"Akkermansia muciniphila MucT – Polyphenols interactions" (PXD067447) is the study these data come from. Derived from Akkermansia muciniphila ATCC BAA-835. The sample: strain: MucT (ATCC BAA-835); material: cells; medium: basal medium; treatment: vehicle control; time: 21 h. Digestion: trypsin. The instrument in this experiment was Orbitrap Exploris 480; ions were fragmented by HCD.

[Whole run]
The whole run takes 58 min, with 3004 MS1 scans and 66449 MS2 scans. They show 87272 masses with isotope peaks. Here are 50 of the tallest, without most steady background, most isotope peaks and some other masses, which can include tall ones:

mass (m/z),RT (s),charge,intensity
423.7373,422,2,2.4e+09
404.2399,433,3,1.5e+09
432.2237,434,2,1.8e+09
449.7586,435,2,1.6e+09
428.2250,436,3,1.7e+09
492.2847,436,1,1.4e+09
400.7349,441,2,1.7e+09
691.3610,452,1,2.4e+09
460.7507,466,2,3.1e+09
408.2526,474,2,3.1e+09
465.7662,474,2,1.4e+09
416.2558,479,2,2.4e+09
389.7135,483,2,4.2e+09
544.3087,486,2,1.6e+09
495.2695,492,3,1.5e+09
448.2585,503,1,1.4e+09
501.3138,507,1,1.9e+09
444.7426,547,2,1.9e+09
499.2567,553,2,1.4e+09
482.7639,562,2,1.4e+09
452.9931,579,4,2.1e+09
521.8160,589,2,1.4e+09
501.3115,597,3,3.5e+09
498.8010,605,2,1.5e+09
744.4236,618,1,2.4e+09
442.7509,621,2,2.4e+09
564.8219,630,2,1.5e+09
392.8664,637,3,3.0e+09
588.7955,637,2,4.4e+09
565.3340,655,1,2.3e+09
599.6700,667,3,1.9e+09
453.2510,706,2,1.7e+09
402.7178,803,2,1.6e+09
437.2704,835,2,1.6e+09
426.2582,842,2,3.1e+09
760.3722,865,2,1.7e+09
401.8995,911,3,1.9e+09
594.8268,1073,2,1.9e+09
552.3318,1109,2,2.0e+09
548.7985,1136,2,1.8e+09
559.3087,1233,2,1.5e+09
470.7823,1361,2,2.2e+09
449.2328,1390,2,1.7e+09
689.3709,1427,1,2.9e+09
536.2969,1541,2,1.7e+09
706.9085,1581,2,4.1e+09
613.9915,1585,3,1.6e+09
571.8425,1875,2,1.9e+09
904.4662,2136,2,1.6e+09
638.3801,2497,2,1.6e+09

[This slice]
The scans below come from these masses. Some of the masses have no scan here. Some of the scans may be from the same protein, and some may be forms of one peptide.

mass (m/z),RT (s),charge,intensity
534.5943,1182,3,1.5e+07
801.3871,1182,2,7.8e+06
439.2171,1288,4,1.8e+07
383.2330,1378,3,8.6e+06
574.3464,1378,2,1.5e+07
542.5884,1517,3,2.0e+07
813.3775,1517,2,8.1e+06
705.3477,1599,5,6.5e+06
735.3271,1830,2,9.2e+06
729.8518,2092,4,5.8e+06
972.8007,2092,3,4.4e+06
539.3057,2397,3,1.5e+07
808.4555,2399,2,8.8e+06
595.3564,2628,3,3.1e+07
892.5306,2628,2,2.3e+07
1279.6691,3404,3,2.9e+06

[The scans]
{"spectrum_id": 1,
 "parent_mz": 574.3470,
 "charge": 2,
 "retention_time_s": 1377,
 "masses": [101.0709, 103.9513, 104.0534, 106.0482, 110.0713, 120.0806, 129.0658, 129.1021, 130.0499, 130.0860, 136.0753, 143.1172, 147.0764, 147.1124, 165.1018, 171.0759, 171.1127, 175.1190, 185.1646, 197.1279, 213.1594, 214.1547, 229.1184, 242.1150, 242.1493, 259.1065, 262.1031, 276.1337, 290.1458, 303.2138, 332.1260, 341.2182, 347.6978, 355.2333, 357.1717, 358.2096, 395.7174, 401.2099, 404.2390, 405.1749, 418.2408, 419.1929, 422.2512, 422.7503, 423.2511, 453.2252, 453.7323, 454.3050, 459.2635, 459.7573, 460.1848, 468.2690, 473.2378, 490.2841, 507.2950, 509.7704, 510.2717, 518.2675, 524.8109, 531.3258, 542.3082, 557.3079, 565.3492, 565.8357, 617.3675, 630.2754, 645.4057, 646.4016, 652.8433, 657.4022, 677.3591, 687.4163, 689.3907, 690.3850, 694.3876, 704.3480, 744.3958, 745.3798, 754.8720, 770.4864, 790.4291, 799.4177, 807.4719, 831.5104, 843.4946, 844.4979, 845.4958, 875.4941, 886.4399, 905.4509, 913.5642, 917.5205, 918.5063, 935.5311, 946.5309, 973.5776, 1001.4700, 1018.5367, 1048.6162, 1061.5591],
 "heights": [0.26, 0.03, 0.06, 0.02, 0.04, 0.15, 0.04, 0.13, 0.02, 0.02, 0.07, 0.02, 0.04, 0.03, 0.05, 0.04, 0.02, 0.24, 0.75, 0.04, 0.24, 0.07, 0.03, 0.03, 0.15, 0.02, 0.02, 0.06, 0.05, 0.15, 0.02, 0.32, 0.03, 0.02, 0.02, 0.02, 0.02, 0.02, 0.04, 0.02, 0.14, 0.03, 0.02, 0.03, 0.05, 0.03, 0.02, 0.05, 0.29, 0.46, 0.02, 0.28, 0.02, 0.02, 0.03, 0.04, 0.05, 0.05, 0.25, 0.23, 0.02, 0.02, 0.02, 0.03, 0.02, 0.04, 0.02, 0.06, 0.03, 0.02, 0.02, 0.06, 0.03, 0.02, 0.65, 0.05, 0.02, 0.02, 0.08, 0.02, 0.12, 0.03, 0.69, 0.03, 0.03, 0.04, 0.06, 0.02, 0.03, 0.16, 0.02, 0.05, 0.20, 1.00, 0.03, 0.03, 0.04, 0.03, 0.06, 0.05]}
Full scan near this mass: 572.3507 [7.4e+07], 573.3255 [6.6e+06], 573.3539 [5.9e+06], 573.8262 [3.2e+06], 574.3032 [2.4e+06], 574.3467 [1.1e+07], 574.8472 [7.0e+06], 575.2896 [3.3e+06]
Peak assignments:
* 175.12 = y1+
* 290.15 = y2+
* 418.24 = y3+
* 531.33 = y4+
* 694.39 = y5+
* 347.70 = y5++
* 807.47 = y6+
* 404.24 = y6++
* 935.53 = y7+
* 468.27 = y7++
* 1048.62 = y8+
* 524.81 = y8++
* 213.16 = b2+
* 341.22 = b3+
* 454.31 = b4+
* 617.37 = b5+
* 973.58 = b8+
* 401.21 = y3-NH3+
* 677.36 = y5-NH3+
* 917.52 = y7-H2O+
* 918.51 = y7-NH3+
* 459.26 = y7-H2O++
* 459.76 = y7-NH3++
* 185.16 = a2+
* 565.84 = parent-NH3++
* 355.23 = int(IQL)
* 101.07 = imm. Q
* 136.08 = imm. Y
Possible identities:
1. VIQLYLKDR | 99%
Source protein: 6-phosphogluconate dehydrogenase NAD-binding (Amuc_1944, B2UNP1)
Probably mixed in: GALDCLGVDKR (2+), giving b2+ 129.07, b3+ 242.15, y2+ 303.21, b5+ 460.18, y6+ 687.42, y7+ 790.43, y8+ 905.45, y9+ 1018.54

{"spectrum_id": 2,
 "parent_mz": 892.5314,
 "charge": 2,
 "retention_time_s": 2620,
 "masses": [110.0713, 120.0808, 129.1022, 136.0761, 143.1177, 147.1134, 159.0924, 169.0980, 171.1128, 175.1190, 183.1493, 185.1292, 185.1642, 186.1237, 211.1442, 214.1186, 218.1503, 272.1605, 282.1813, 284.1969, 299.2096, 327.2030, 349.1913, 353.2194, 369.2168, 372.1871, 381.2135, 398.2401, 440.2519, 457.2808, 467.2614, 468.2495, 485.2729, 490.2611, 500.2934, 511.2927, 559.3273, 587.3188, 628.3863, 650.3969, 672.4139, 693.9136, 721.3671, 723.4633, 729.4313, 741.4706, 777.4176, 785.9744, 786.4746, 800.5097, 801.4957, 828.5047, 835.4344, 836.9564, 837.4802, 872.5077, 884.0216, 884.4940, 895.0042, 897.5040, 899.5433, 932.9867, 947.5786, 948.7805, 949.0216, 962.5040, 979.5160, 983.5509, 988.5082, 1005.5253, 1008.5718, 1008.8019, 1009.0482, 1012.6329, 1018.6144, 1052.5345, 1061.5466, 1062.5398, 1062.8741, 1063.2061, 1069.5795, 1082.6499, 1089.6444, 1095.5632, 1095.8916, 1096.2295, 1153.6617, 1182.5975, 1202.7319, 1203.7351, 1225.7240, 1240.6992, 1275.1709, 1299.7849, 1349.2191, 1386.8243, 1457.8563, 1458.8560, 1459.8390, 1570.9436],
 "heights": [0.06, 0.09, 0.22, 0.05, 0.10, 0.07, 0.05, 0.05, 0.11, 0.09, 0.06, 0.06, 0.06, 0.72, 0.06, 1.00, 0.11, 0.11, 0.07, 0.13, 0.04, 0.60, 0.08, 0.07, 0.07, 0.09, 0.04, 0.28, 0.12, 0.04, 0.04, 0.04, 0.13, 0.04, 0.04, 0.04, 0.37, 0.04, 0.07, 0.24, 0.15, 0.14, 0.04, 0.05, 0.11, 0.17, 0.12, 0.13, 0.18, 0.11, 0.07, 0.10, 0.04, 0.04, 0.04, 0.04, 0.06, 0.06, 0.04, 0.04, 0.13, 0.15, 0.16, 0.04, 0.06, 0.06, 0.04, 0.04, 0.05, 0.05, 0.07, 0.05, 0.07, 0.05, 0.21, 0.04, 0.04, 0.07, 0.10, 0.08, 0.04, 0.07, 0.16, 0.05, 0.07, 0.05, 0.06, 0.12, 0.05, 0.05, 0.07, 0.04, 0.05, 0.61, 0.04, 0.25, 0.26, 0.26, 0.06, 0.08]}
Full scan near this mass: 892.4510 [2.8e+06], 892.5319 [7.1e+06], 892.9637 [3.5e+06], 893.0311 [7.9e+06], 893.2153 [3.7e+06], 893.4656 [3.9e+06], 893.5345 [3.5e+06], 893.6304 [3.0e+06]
Peak assignments:
* 147.11 = y1+
* 218.15 = y2+
* 349.19 = y3+
* 559.33 = y5+
* 672.41 = y6+
* 800.51 = y7+
* 947.58 = y8+
* 1018.61 = y9+
* 1089.64 = y10+
* 1202.73 = y11+
* 1299.78 = y12+
* 650.40 = y12++
* 1386.82 = y13+
* 693.91 = y13++
* 1457.86 = y14+
* 729.43 = y14++
* 1570.94 = y15+
* 785.97 = y15++
* 214.12 = b2+
* 327.20 = b3+
* 398.24 = b4+
* 485.27 = b5+
* 837.48 = b9+
* 1225.72 = b12+
* 129.10 = y1-H2O+
* 381.21 = b4-NH3+
* 467.26 = b5-H2O+
* 468.25 = b5-NH3+
* 186.12 = a2+
* 299.21 = a3+
* 457.28 = a5+
* 884.02 = parent-NH3++
* 183.15 = int(PL-CO)
* 185.13 = int(IA)
* 211.14 = int(PL)
* 272.16 = int(IAS)
* 282.18 = int(PLA)
* 284.20 = int(VIA)
* 353.22 = int(PLAA)
* 369.22 = int(IASP)
* 628.39 = int(PLAAFK)
* 120.08 = imm. F
* 786.47 = y15++ isotope
* 1203.74 = y11+ isotope
* 1458.86 = y14+ isotope
Possible identities:
1. NVIASPLAAFKLPLMAK | 99%
Source protein: 6-phosphogluconate dehydrogenase NAD-binding (Amuc_1944, B2UNP1)

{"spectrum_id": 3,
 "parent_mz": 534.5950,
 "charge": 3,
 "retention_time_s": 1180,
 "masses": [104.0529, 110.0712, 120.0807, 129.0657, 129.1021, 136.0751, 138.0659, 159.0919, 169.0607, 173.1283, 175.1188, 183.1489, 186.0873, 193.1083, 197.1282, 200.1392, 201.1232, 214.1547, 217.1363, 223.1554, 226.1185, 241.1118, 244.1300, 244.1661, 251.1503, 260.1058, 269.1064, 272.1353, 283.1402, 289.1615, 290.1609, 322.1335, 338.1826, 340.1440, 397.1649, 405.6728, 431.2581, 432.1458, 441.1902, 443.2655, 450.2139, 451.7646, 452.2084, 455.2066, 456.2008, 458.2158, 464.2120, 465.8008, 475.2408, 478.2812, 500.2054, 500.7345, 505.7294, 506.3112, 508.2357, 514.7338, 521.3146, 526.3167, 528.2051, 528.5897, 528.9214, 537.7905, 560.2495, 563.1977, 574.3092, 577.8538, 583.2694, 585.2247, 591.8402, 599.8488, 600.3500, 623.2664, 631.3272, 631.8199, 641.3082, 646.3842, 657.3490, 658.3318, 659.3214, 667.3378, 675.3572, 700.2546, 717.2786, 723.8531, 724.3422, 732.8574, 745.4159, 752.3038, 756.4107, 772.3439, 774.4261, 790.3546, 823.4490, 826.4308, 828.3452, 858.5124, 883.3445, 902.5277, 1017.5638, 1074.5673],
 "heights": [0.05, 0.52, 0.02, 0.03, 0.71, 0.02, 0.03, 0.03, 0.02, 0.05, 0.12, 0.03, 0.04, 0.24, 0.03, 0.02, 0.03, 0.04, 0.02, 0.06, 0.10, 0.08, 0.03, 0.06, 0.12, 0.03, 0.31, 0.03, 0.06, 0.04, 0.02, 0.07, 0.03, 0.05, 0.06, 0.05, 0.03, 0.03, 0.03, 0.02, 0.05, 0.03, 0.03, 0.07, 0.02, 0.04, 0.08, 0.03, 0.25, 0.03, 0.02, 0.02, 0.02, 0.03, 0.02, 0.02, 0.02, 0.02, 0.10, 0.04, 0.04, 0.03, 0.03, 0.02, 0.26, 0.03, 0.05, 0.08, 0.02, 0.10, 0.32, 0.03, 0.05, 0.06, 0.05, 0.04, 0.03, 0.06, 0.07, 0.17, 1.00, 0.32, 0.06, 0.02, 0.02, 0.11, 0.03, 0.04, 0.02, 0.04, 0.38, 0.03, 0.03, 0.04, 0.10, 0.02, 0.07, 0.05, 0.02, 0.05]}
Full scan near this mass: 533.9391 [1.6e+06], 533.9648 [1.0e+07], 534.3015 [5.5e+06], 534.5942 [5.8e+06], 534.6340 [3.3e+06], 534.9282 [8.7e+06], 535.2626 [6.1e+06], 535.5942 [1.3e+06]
Peak assignments:
* 175.12 = y1+
* 289.16 = y2+
* 475.24 = y3+
* 574.31 = y4+
* 675.36 = y5+
* 338.18 = y5++
* 774.43 = y6+
* 902.53 = y7+
* 451.76 = y7++
* 1074.57 = y9+
* 537.79 = y9++
* 631.82 = y11++
* 667.34 = y12++
* 732.86 = y13++
* 269.11 = b2+
* 340.14 = b3+
* 397.16 = b4+
* 528.21 = b5+
* 585.22 = b6+
* 700.25 = b7+
* 828.35 = b8+
* 464.21 = b9++
* 514.73 = b10++
* 272.14 = y2-NH3+
* 458.22 = y3-NH3+
* 657.35 = y5-H2O+
* 658.33 = y5-NH3+
* 756.41 = y6-H2O+
* 723.85 = y13-H2O++
* 724.34 = y13-NH3++
* 322.13 = b3-H2O+
* 405.67 = b8-H2O++
* 455.21 = b9-H2O++
* 505.73 = b10-H2O++
* 241.11 = a2+
* 528.59 = parent-H2O+++
* 528.92 = parent-NH3+++
* 129.07 = int(AG)
* 173.13 = int(VT-CO)
* 201.12 = int(VT)
* 244.13 = int(DK)
* 260.11 = int(MAG)
* 104.05 = imm. M
* 110.07 = imm. H
* 159.09 = imm. W
Possible identities:
1. HMAGMGDKVTVWNR | 99%
Source protein: 6-phosphogluconate dehydrogenase NAD-binding (Amuc_1944, B2UNP1)

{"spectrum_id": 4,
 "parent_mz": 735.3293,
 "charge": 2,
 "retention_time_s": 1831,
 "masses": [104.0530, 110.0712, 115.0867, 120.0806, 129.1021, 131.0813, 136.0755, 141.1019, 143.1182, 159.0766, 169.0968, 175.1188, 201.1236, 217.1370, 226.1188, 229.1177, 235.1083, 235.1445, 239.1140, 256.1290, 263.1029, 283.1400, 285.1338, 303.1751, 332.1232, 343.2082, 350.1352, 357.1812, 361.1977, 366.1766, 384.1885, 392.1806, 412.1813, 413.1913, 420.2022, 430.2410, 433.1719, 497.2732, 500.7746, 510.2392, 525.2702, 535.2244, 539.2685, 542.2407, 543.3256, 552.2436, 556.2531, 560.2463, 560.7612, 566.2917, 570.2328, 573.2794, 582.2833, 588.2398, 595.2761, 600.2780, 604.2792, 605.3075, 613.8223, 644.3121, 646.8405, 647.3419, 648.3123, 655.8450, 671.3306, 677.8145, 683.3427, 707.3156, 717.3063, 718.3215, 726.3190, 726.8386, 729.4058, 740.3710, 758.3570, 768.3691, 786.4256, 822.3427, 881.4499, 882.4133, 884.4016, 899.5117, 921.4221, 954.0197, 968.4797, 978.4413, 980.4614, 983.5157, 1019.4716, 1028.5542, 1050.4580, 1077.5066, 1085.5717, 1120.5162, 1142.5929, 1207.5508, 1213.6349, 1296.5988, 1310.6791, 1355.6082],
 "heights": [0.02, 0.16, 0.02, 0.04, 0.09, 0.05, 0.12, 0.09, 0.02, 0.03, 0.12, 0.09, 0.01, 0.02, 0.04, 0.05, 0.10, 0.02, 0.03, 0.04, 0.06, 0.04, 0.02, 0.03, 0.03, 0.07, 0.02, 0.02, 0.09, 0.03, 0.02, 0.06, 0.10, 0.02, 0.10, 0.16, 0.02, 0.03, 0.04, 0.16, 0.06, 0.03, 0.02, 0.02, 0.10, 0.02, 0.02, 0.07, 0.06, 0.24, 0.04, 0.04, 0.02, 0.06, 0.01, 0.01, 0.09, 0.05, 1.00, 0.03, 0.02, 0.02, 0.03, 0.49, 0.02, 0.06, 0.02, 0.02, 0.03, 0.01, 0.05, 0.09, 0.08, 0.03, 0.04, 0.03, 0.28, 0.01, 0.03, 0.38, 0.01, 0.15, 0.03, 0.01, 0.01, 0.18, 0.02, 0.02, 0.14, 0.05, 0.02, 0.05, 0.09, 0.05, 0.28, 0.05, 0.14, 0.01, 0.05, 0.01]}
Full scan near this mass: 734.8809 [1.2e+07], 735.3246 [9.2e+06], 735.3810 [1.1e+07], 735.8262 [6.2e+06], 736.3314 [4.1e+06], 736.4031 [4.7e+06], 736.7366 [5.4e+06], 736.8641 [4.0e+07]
Peak assignments:
* 175.12 = y1+
* 420.20 = y3+
* 535.22 = y4+
* 648.31 = y5+
* 882.41 = y7+
* 1019.47 = y8+
* 510.24 = y8++
* 1120.52 = y9+
* 560.76 = y9++
* 1207.55 = y10+
* 604.28 = y10++
* 677.81 = y11++
* 263.10 = b2+
* 350.14 = b3+
* 588.24 = b5+
* 822.34 = b7+
* 1050.46 = b9+
* 718.32 = y6-NH3+
* 595.28 = y10-H2O++
* 332.12 = b3-H2O+
* 433.17 = b4-H2O+
* 570.23 = b5-H2O+
* 235.11 = a2+
* 560.25 = a5+
* 726.32 = parent-H2O++
* 104.05 = imm. M
* 110.07 = imm. H
* 120.08 = imm. F
Possible identities:
1. DFSTHFSLDNMR | 99%
Source protein: 6-phosphogluconate dehydrogenase NAD-binding (Amuc_1944, B2UNP1)
Probably mixed in: SAPAGGELGWISPAR (2+), giving b2+ 159.08, b3+ 256.13, y3+ 343.21, b5+ 384.19, y4+ 430.24, y5+ 543.33, y6+ 729.41, y7+ 786.43, y8+ 899.51, y9+ 1028.55, y10+ 1085.57, y11+ 1142.59, y12+ 1213.63, y13+ 1310.68

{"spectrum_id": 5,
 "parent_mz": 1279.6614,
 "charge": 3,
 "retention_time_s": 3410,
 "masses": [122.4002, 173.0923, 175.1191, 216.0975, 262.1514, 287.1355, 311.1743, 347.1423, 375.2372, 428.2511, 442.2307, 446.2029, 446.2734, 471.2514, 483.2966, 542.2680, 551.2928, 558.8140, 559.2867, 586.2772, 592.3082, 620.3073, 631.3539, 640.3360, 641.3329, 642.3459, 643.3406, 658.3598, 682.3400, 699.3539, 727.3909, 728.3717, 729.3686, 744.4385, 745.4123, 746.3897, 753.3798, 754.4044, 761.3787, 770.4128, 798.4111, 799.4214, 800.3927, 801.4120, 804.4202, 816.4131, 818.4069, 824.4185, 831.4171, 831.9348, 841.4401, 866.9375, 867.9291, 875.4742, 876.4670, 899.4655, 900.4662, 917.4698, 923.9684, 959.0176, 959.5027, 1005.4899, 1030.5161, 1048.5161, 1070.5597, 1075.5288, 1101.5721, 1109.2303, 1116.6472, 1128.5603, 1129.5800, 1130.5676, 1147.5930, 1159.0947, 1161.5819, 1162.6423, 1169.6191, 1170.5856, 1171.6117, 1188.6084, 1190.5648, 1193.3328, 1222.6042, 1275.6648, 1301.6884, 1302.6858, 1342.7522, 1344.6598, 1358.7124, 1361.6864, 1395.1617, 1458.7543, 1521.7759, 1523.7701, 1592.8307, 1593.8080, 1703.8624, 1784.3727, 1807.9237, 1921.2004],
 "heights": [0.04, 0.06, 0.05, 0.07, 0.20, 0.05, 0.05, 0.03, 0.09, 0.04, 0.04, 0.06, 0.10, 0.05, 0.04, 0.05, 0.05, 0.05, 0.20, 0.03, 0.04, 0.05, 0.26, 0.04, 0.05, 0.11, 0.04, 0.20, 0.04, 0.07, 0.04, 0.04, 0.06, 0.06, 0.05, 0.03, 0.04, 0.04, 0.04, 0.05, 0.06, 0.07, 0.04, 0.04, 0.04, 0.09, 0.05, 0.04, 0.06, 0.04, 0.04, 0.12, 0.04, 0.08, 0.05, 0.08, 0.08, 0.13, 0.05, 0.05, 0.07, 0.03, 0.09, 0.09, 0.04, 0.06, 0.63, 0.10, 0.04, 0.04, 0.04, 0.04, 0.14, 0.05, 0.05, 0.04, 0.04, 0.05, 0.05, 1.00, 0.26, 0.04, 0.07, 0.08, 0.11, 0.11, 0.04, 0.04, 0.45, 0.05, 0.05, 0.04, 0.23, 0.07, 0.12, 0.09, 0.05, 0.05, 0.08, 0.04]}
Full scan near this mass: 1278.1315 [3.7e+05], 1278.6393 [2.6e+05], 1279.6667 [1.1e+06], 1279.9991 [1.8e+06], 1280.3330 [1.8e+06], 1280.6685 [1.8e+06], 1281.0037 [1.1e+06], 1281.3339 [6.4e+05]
Peak assignments:
* 175.12 = y1+
* 262.15 = y2+
* 375.24 = y3+
* 446.27 = y4+
* 631.35 = y6+
* 744.44 = y7+
* 875.47 = y8+
* 1101.57 = y10+
* 551.29 = y10++
* 1188.61 = y11+
* 1301.69 = y12+
* 1358.71 = y13+
* 1521.78 = y14+
* 1592.83 = y15+
* 1807.92 = y17+
* 428.25 = b4+
* 559.29 = b5+
* 658.36 = b6+
* 917.47 = b9+
* 1048.52 = b10+
* 1147.59 = b11+
* 1170.59 = y11-H2O+
* 642.35 = y12-H2O++
* 1703.86 = y16-NH3+
* 542.27 = b5-NH3+
* 641.33 = b6-NH3+
* 727.39 = b7-H2O+
* 728.37 = b7-NH3+
* 798.41 = b8-H2O+
* 899.47 = b9-H2O+
* 1030.52 = b10-H2O+
* 1129.58 = b11-H2O+
* 1130.57 = b11-NH3+
* 1344.66 = b13-H2O+
* 1458.75 = b14-NH3+
* 173.09 = int(AT)
* 216.10 = int(TN)
* 287.14 = int(SQA)
* 900.47 = b9-H2O+ isotope
* 1302.69 = y12+ isotope
Possible identities:
1. LVTNMVSATMVQSLGEALAISQAYGISPEMLGQAISR | 99%
Source protein: 6-phosphogluconate dehydrogenase NAD-binding (Amuc_1944, B2UNP1)

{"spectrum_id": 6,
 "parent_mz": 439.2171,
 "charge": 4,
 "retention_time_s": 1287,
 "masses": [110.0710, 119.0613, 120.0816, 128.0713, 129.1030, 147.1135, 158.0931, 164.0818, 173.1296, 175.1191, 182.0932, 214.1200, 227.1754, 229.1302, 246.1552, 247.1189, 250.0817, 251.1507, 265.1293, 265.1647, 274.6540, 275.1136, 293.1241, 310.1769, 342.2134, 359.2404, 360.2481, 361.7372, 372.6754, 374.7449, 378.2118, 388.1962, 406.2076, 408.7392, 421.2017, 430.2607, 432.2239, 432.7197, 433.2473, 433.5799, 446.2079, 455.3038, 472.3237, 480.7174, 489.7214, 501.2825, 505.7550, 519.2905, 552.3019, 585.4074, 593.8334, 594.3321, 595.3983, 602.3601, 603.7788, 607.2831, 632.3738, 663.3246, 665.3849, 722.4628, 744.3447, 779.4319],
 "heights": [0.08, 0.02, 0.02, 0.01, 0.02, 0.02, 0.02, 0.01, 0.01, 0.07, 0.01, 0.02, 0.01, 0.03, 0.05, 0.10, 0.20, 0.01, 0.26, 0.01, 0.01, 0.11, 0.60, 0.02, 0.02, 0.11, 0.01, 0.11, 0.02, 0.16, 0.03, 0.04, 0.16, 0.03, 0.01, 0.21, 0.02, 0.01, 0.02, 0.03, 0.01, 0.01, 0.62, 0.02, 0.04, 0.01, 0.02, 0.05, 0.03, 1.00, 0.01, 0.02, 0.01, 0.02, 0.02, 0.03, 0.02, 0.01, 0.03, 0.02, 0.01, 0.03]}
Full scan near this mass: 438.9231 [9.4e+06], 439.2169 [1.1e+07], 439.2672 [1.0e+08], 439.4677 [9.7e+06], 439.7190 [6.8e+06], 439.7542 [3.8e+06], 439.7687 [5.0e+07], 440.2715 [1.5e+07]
Peak assignments:
* 147.11 = y1+
* 274.65 = y4++
* 663.32 = y5+
* 432.22 = y7++
* 505.76 = y8++
* 607.28 = b5+
* 744.34 = b6+
* 372.68 = b6++
* 446.21 = b7++
* 489.72 = b8++
* 603.78 = b10++
* 129.10 = y1-H2O+
* 480.72 = b8-H2O++
* 110.07 = imm. H
* 120.08 = imm. F
Possible identities:
1. RDFSTHFSLDNMRK | 90%
Source protein: 6-phosphogluconate dehydrogenase NAD-binding (Amuc_1944, B2UNP1)

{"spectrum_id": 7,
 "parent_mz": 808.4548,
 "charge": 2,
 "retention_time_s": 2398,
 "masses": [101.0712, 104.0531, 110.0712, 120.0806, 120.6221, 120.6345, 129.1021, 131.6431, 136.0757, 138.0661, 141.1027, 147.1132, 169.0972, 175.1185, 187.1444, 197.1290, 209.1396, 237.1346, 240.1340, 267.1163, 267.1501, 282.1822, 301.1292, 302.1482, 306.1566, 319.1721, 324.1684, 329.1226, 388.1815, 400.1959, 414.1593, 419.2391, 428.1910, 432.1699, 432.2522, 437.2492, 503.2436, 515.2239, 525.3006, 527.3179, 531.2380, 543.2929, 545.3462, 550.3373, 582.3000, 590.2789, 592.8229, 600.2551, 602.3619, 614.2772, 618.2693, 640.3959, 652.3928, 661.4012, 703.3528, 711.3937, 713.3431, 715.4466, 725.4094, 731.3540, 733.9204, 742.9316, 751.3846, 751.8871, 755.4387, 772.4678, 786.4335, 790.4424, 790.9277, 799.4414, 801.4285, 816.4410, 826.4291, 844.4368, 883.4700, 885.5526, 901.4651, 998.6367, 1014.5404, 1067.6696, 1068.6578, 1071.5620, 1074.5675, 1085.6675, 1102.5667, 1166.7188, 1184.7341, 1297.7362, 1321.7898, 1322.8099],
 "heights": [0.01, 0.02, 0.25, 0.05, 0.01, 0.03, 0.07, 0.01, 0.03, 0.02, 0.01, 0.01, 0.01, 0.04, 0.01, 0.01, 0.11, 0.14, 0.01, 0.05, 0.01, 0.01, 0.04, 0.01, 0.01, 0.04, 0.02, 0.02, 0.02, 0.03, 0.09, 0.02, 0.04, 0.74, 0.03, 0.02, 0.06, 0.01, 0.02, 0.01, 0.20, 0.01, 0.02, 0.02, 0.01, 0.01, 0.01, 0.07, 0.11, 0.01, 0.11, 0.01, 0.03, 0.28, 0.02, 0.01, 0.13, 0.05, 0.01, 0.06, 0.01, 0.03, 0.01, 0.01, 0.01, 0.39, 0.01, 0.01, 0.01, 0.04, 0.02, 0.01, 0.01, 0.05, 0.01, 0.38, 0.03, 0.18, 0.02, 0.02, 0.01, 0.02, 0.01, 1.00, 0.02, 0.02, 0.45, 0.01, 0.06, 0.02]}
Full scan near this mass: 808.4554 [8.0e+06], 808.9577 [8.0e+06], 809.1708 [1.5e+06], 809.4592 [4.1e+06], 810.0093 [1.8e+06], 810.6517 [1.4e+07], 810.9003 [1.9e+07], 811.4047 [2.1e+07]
Peak assignments:
* 175.12 = y1+
* 319.17 = y3+
* 432.25 = y4+
* 602.36 = y6+
* 715.45 = y7+
* 772.47 = y8+
* 885.55 = y9+
* 998.64 = y10+
* 1085.67 = y11+
* 1184.73 = y12+
* 1321.79 = y13+
* 661.40 = y13++
* 742.93 = y14++
* 432.17 = b3+
* 531.24 = b4+
* 618.27 = b5+
* 731.35 = b6+
* 844.44 = b7+
* 901.47 = b8+
* 1014.54 = b9+
* 1071.56 = b10+
* 592.82 = b11++
* 1297.74 = b12+
* 302.15 = y3-NH3+
* 755.44 = y8-NH3+
* 1166.72 = y12-H2O+
* 652.39 = y13-H2O++
* 733.92 = y14-H2O++
* 414.16 = b3-H2O+
* 600.26 = b5-H2O+
* 713.34 = b6-H2O+
* 826.43 = b7-H2O+
* 267.12 = a2+
* 503.24 = a4+
* 590.28 = a5+
* 816.44 = a7+
* 799.44 = parent-H2O++
* 209.14 = int(HV-CO)
* 237.13 = int(HV)
* 301.13 = int(YH)
* 306.16 = int(HVS-H2O)
* 324.17 = int(HVS)
* 400.20 = int(YHV)
* 437.25 = int(HVSI)
* 104.05 = imm. M
* 110.07 = imm. H
* 136.08 = imm. Y
Possible identities:
1. MYHVSILGLGLIGSR | 99%
Source protein: 6-phosphogluconate dehydrogenase NAD-binding (Amuc_1944, B2UNP1)

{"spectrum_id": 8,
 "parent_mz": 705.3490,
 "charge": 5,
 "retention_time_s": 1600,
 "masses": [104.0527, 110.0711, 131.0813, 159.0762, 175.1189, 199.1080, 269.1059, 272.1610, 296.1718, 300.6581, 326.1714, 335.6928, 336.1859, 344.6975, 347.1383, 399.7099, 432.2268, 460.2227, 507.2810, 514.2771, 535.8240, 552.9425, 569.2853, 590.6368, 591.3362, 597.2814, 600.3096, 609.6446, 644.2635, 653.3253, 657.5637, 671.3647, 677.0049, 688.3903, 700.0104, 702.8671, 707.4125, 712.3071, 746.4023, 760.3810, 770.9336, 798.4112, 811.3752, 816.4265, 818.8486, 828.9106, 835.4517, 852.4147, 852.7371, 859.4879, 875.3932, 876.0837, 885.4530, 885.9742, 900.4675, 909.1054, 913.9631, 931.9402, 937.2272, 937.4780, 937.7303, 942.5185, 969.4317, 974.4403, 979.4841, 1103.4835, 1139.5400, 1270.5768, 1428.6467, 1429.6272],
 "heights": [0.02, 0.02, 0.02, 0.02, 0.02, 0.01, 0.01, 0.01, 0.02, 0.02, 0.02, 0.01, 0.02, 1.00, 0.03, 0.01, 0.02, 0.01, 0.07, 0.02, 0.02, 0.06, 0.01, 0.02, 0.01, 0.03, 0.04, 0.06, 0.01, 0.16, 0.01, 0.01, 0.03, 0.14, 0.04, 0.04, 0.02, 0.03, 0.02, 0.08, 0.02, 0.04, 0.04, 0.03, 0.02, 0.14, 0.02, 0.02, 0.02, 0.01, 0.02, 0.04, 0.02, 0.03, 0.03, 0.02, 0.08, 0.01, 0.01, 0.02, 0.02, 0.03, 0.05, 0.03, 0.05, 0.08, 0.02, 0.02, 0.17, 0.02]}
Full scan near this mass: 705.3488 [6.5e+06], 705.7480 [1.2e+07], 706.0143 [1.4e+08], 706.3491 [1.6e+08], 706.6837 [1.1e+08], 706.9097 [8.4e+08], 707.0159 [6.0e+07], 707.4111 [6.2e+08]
Peak assignments:
* 175.12 = y1+
* 432.23 = y4+
* 600.31 = y6+
* 300.66 = y6++
* 798.41 = y8+
* 399.71 = y8++
* 269.11 = b2+
* 876.08 = b23+++
* 909.11 = b24+++
* 104.05 = imm. M
* 110.07 = imm. H
Possible identities:
1. HMAGMGDKVTVWNRTPREDFPEAVPTPADAAR | 60%
2. something unlisted | 40%
Source protein: 6-phosphogluconate dehydrogenase NAD-binding (Amuc_1944, B2UNP1), if the peptide is right
Probably mixed in: SAMGLHDVYEPLDPPYRR (3+), giving b2+ 159.08, b4+ 347.14, b5+ 460.22, y4+ 591.34, b6+ 597.28, y5+ 688.39, b7+ 712.31, b8+ 811.38, b9+ 974.44, b10+ 1103.48, b13+ 1428.65

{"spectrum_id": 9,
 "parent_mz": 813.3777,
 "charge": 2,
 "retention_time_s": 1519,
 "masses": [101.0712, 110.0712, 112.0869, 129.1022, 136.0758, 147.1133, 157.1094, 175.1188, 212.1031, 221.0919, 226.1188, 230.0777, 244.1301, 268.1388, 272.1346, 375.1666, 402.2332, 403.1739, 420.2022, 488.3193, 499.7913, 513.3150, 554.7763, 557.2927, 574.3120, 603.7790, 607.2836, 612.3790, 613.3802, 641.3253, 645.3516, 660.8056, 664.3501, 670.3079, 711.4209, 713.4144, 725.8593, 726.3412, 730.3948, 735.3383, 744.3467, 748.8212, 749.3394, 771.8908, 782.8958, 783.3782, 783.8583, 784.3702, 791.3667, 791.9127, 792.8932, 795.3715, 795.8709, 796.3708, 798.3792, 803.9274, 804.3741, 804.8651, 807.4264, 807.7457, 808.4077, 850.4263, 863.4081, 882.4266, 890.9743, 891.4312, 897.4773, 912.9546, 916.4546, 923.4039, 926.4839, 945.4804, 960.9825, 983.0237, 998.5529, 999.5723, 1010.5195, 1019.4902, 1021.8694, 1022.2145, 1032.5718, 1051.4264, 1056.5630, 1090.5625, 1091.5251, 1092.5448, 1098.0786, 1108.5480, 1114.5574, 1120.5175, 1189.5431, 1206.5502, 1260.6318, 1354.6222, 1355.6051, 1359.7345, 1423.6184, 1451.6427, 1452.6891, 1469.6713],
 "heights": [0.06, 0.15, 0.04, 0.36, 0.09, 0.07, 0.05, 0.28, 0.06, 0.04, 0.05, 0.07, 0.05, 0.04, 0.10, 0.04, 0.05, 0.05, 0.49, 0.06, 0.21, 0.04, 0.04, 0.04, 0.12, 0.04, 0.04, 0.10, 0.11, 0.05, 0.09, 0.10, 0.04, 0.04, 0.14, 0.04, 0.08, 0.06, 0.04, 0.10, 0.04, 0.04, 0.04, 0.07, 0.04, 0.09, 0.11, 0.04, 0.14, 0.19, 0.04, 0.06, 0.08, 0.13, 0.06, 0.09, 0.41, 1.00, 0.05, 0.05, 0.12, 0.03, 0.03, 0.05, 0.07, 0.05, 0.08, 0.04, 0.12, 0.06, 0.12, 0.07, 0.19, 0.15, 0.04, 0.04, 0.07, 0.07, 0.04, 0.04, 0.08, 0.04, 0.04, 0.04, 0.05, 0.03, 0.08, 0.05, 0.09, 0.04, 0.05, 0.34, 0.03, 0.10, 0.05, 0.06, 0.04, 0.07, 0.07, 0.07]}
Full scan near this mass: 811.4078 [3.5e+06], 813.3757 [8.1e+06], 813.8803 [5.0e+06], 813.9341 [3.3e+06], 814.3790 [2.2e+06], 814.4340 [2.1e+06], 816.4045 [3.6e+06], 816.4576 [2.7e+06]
Compared with scan 6, the neutral mass is about 128.10 Da lighter. Recurring here: that scan's b5+, b6+ and b10++.
Peak assignments:
* 175.12 = y1+
* 420.20 = y3+
* 735.34 = y6+
* 882.43 = y7+
* 1019.49 = y8+
* 1120.52 = y9+
* 1354.62 = y11+
* 1469.67 = y12+
* 272.13 = b2+
* 607.28 = b5+
* 744.35 = b6+
* 1091.53 = b9+
* 1206.55 = b10+
* 603.78 = b10++
* 660.81 = b11++
* 1451.64 = b12+
* 157.11 = y1-H2O+
* 403.17 = y3-NH3+
* 726.34 = b6-H2O+
* 1189.54 = b10-NH3+
* 804.37 = parent-H2O++
* 804.87 = parent-NH3++
* 110.07 = imm. H
* 112.09 = imm. R-NH3
Possible identities:
1. RDFSTHFSLDNMR | 99%
Source protein: 6-phosphogluconate dehydrogenase NAD-binding (Amuc_1944, B2UNP1)

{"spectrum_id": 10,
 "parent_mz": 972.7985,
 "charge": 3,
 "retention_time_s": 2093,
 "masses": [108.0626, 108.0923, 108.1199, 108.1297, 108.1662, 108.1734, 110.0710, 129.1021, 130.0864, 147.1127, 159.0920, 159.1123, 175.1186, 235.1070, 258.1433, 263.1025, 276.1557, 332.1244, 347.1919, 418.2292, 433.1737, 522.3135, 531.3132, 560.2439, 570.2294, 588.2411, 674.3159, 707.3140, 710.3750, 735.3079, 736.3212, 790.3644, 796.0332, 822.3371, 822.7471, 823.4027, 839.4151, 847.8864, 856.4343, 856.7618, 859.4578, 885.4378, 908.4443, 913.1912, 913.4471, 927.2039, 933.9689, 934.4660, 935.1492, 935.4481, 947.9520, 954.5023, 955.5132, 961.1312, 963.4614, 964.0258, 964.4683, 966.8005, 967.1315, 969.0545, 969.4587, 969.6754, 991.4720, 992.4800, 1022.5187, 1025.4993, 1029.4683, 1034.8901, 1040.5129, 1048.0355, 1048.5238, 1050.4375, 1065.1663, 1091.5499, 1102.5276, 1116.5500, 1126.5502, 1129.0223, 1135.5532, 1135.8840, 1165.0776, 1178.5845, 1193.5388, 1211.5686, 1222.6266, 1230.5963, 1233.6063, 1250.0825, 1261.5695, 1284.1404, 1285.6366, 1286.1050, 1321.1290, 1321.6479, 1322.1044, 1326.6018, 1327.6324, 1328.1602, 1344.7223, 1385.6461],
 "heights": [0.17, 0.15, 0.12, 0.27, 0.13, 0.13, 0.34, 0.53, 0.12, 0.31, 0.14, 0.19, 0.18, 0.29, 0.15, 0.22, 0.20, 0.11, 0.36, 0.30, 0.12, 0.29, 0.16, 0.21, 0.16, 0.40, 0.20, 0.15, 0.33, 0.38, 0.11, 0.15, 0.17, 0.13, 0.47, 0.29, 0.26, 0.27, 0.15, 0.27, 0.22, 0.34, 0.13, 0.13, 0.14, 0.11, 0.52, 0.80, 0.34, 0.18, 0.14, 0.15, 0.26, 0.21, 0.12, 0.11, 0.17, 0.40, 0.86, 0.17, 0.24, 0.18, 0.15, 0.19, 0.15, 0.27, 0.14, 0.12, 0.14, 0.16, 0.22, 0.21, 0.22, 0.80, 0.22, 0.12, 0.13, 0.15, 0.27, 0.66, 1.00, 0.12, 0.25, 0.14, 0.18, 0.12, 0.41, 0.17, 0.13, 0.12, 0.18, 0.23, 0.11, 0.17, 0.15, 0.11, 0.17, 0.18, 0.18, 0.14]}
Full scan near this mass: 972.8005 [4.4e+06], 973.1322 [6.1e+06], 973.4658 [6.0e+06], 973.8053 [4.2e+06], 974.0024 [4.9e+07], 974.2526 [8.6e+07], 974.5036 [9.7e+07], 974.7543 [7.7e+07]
Against scan 4, the neutral mass is about 1446.73 Da heavier. The peaks in common include that scan's b2+, b5+, b7+ and b9+. Moved by the same mass, divided by the ion's charge: that scan's y8++ to 1233.61 (y21++ here), y9++ to 1284.14 (y22++ here), y10++ to 1327.63 (y23++ here).
Peak assignments:
* 147.11 = y1+
* 276.16 = y2+
* 347.19 = y3+
* 418.23 = y4+
* 531.31 = y5+
* 859.46 = y8+
* 1022.52 = y9+
* 1222.63 = y11+
* 933.97 = y16++
* 991.47 = y17++
* 1048.04 = y18++
* 1091.55 = y19++
* 1165.08 = y20++
* 1233.61 = y21++
* 1284.14 = y22++
* 1327.63 = y23++
* 885.44 = y23+++
* 263.10 = b2+
* 588.24 = b5+
* 735.31 = b6+
* 822.34 = b7+
* 1050.44 = b9+
* 790.36 = b13++
* 847.89 = b14++
* 947.95 = b16++
* 1029.47 = b17++
* 1129.02 = b19++
* 1193.54 = b20++
* 1250.08 = b21++
* 1321.13 = b23++
* 1385.65 = b24++
* 129.10 = y1-H2O+
* 130.09 = y1-NH3+
* 258.14 = y2-H2O+
* 332.12 = b3-H2O+
* 433.17 = b4-H2O+
* 570.23 = b5-H2O+
* 235.11 = a2+
* 560.24 = a5+
* 707.31 = a6+
* 966.80 = parent-H2O+++
* 967.13 = parent-NH3+++
* 110.07 = imm. H
* 934.47 = y16++ isotope
Possible identities:
1. DFSTHFSLDNMRKDSIYAQELAAEK | 99%
Source protein: 6-phosphogluconate dehydrogenase NAD-binding (Amuc_1944, B2UNP1)

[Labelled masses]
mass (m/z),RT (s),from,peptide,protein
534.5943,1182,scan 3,HMAGMGDKVTVWNR,6-phosphogluconate dehydrogenase NAD-binding (B2UNP1)
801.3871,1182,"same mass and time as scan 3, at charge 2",HMAGMGDKVTVWNR,6-phosphogluconate dehydrogenase NAD-binding (B2UNP1)
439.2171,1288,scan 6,RDFSTHFSLDNMRK,6-phosphogluconate dehydrogenase NAD-binding (B2UNP1)
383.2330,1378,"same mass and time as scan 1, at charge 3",VIQLYLKDR,6-phosphogluconate dehydrogenase NAD-binding (B2UNP1)
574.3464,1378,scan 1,VIQLYLKDR,6-phosphogluconate dehydrogenase NAD-binding (B2UNP1)
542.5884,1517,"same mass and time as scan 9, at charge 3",RDFSTHFSLDNMR,6-phosphogluconate dehydrogenase NAD-binding (B2UNP1)
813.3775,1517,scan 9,RDFSTHFSLDNMR,6-phosphogluconate dehydrogenase NAD-binding (B2UNP1)
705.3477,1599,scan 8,HMAGMGDKVTVWNRTPREDFPEAVPTPADAAR (uncertain),"6-phosphogluconate dehydrogenase NAD-binding (B2UNP1), if the peptide is right"
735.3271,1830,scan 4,DFSTHFSLDNMR,6-phosphogluconate dehydrogenase NAD-binding (B2UNP1)
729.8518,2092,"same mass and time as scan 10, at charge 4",DFSTHFSLDNMRKDSIYAQELAAEK,6-phosphogluconate dehydrogenase NAD-binding (B2UNP1)
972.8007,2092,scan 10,DFSTHFSLDNMRKDSIYAQELAAEK,6-phosphogluconate dehydrogenase NAD-binding (B2UNP1)
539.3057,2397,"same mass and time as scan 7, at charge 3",MYHVSILGLGLIGSR,6-phosphogluconate dehydrogenase NAD-binding (B2UNP1)
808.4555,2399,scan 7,MYHVSILGLGLIGSR,6-phosphogluconate dehydrogenase NAD-binding (B2UNP1)
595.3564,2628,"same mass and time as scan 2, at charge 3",NVIASPLAAFKLPLMAK,6-phosphogluconate dehydrogenase NAD-binding (B2UNP1)
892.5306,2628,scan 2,NVIASPLAAFKLPLMAK,6-phosphogluconate dehydrogenase NAD-binding (B2UNP1)
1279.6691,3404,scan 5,LVTNMVSATMVQSLGEALAISQAYGISPEMLGQAISR,6-phosphogluconate dehydrogenase NAD-binding (B2UNP1)

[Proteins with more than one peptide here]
- Scans 1, 2, 3, 4, 5, 6, 7, 9 and 10: 9 peptides of 6-phosphogluconate dehydrogenase NAD-binding (Amuc_1944, B2UNP1). These scans cover residues 12-26, 30-43, 65-73 and 174-253 of its 288 residues. Scan 8 may belong here too.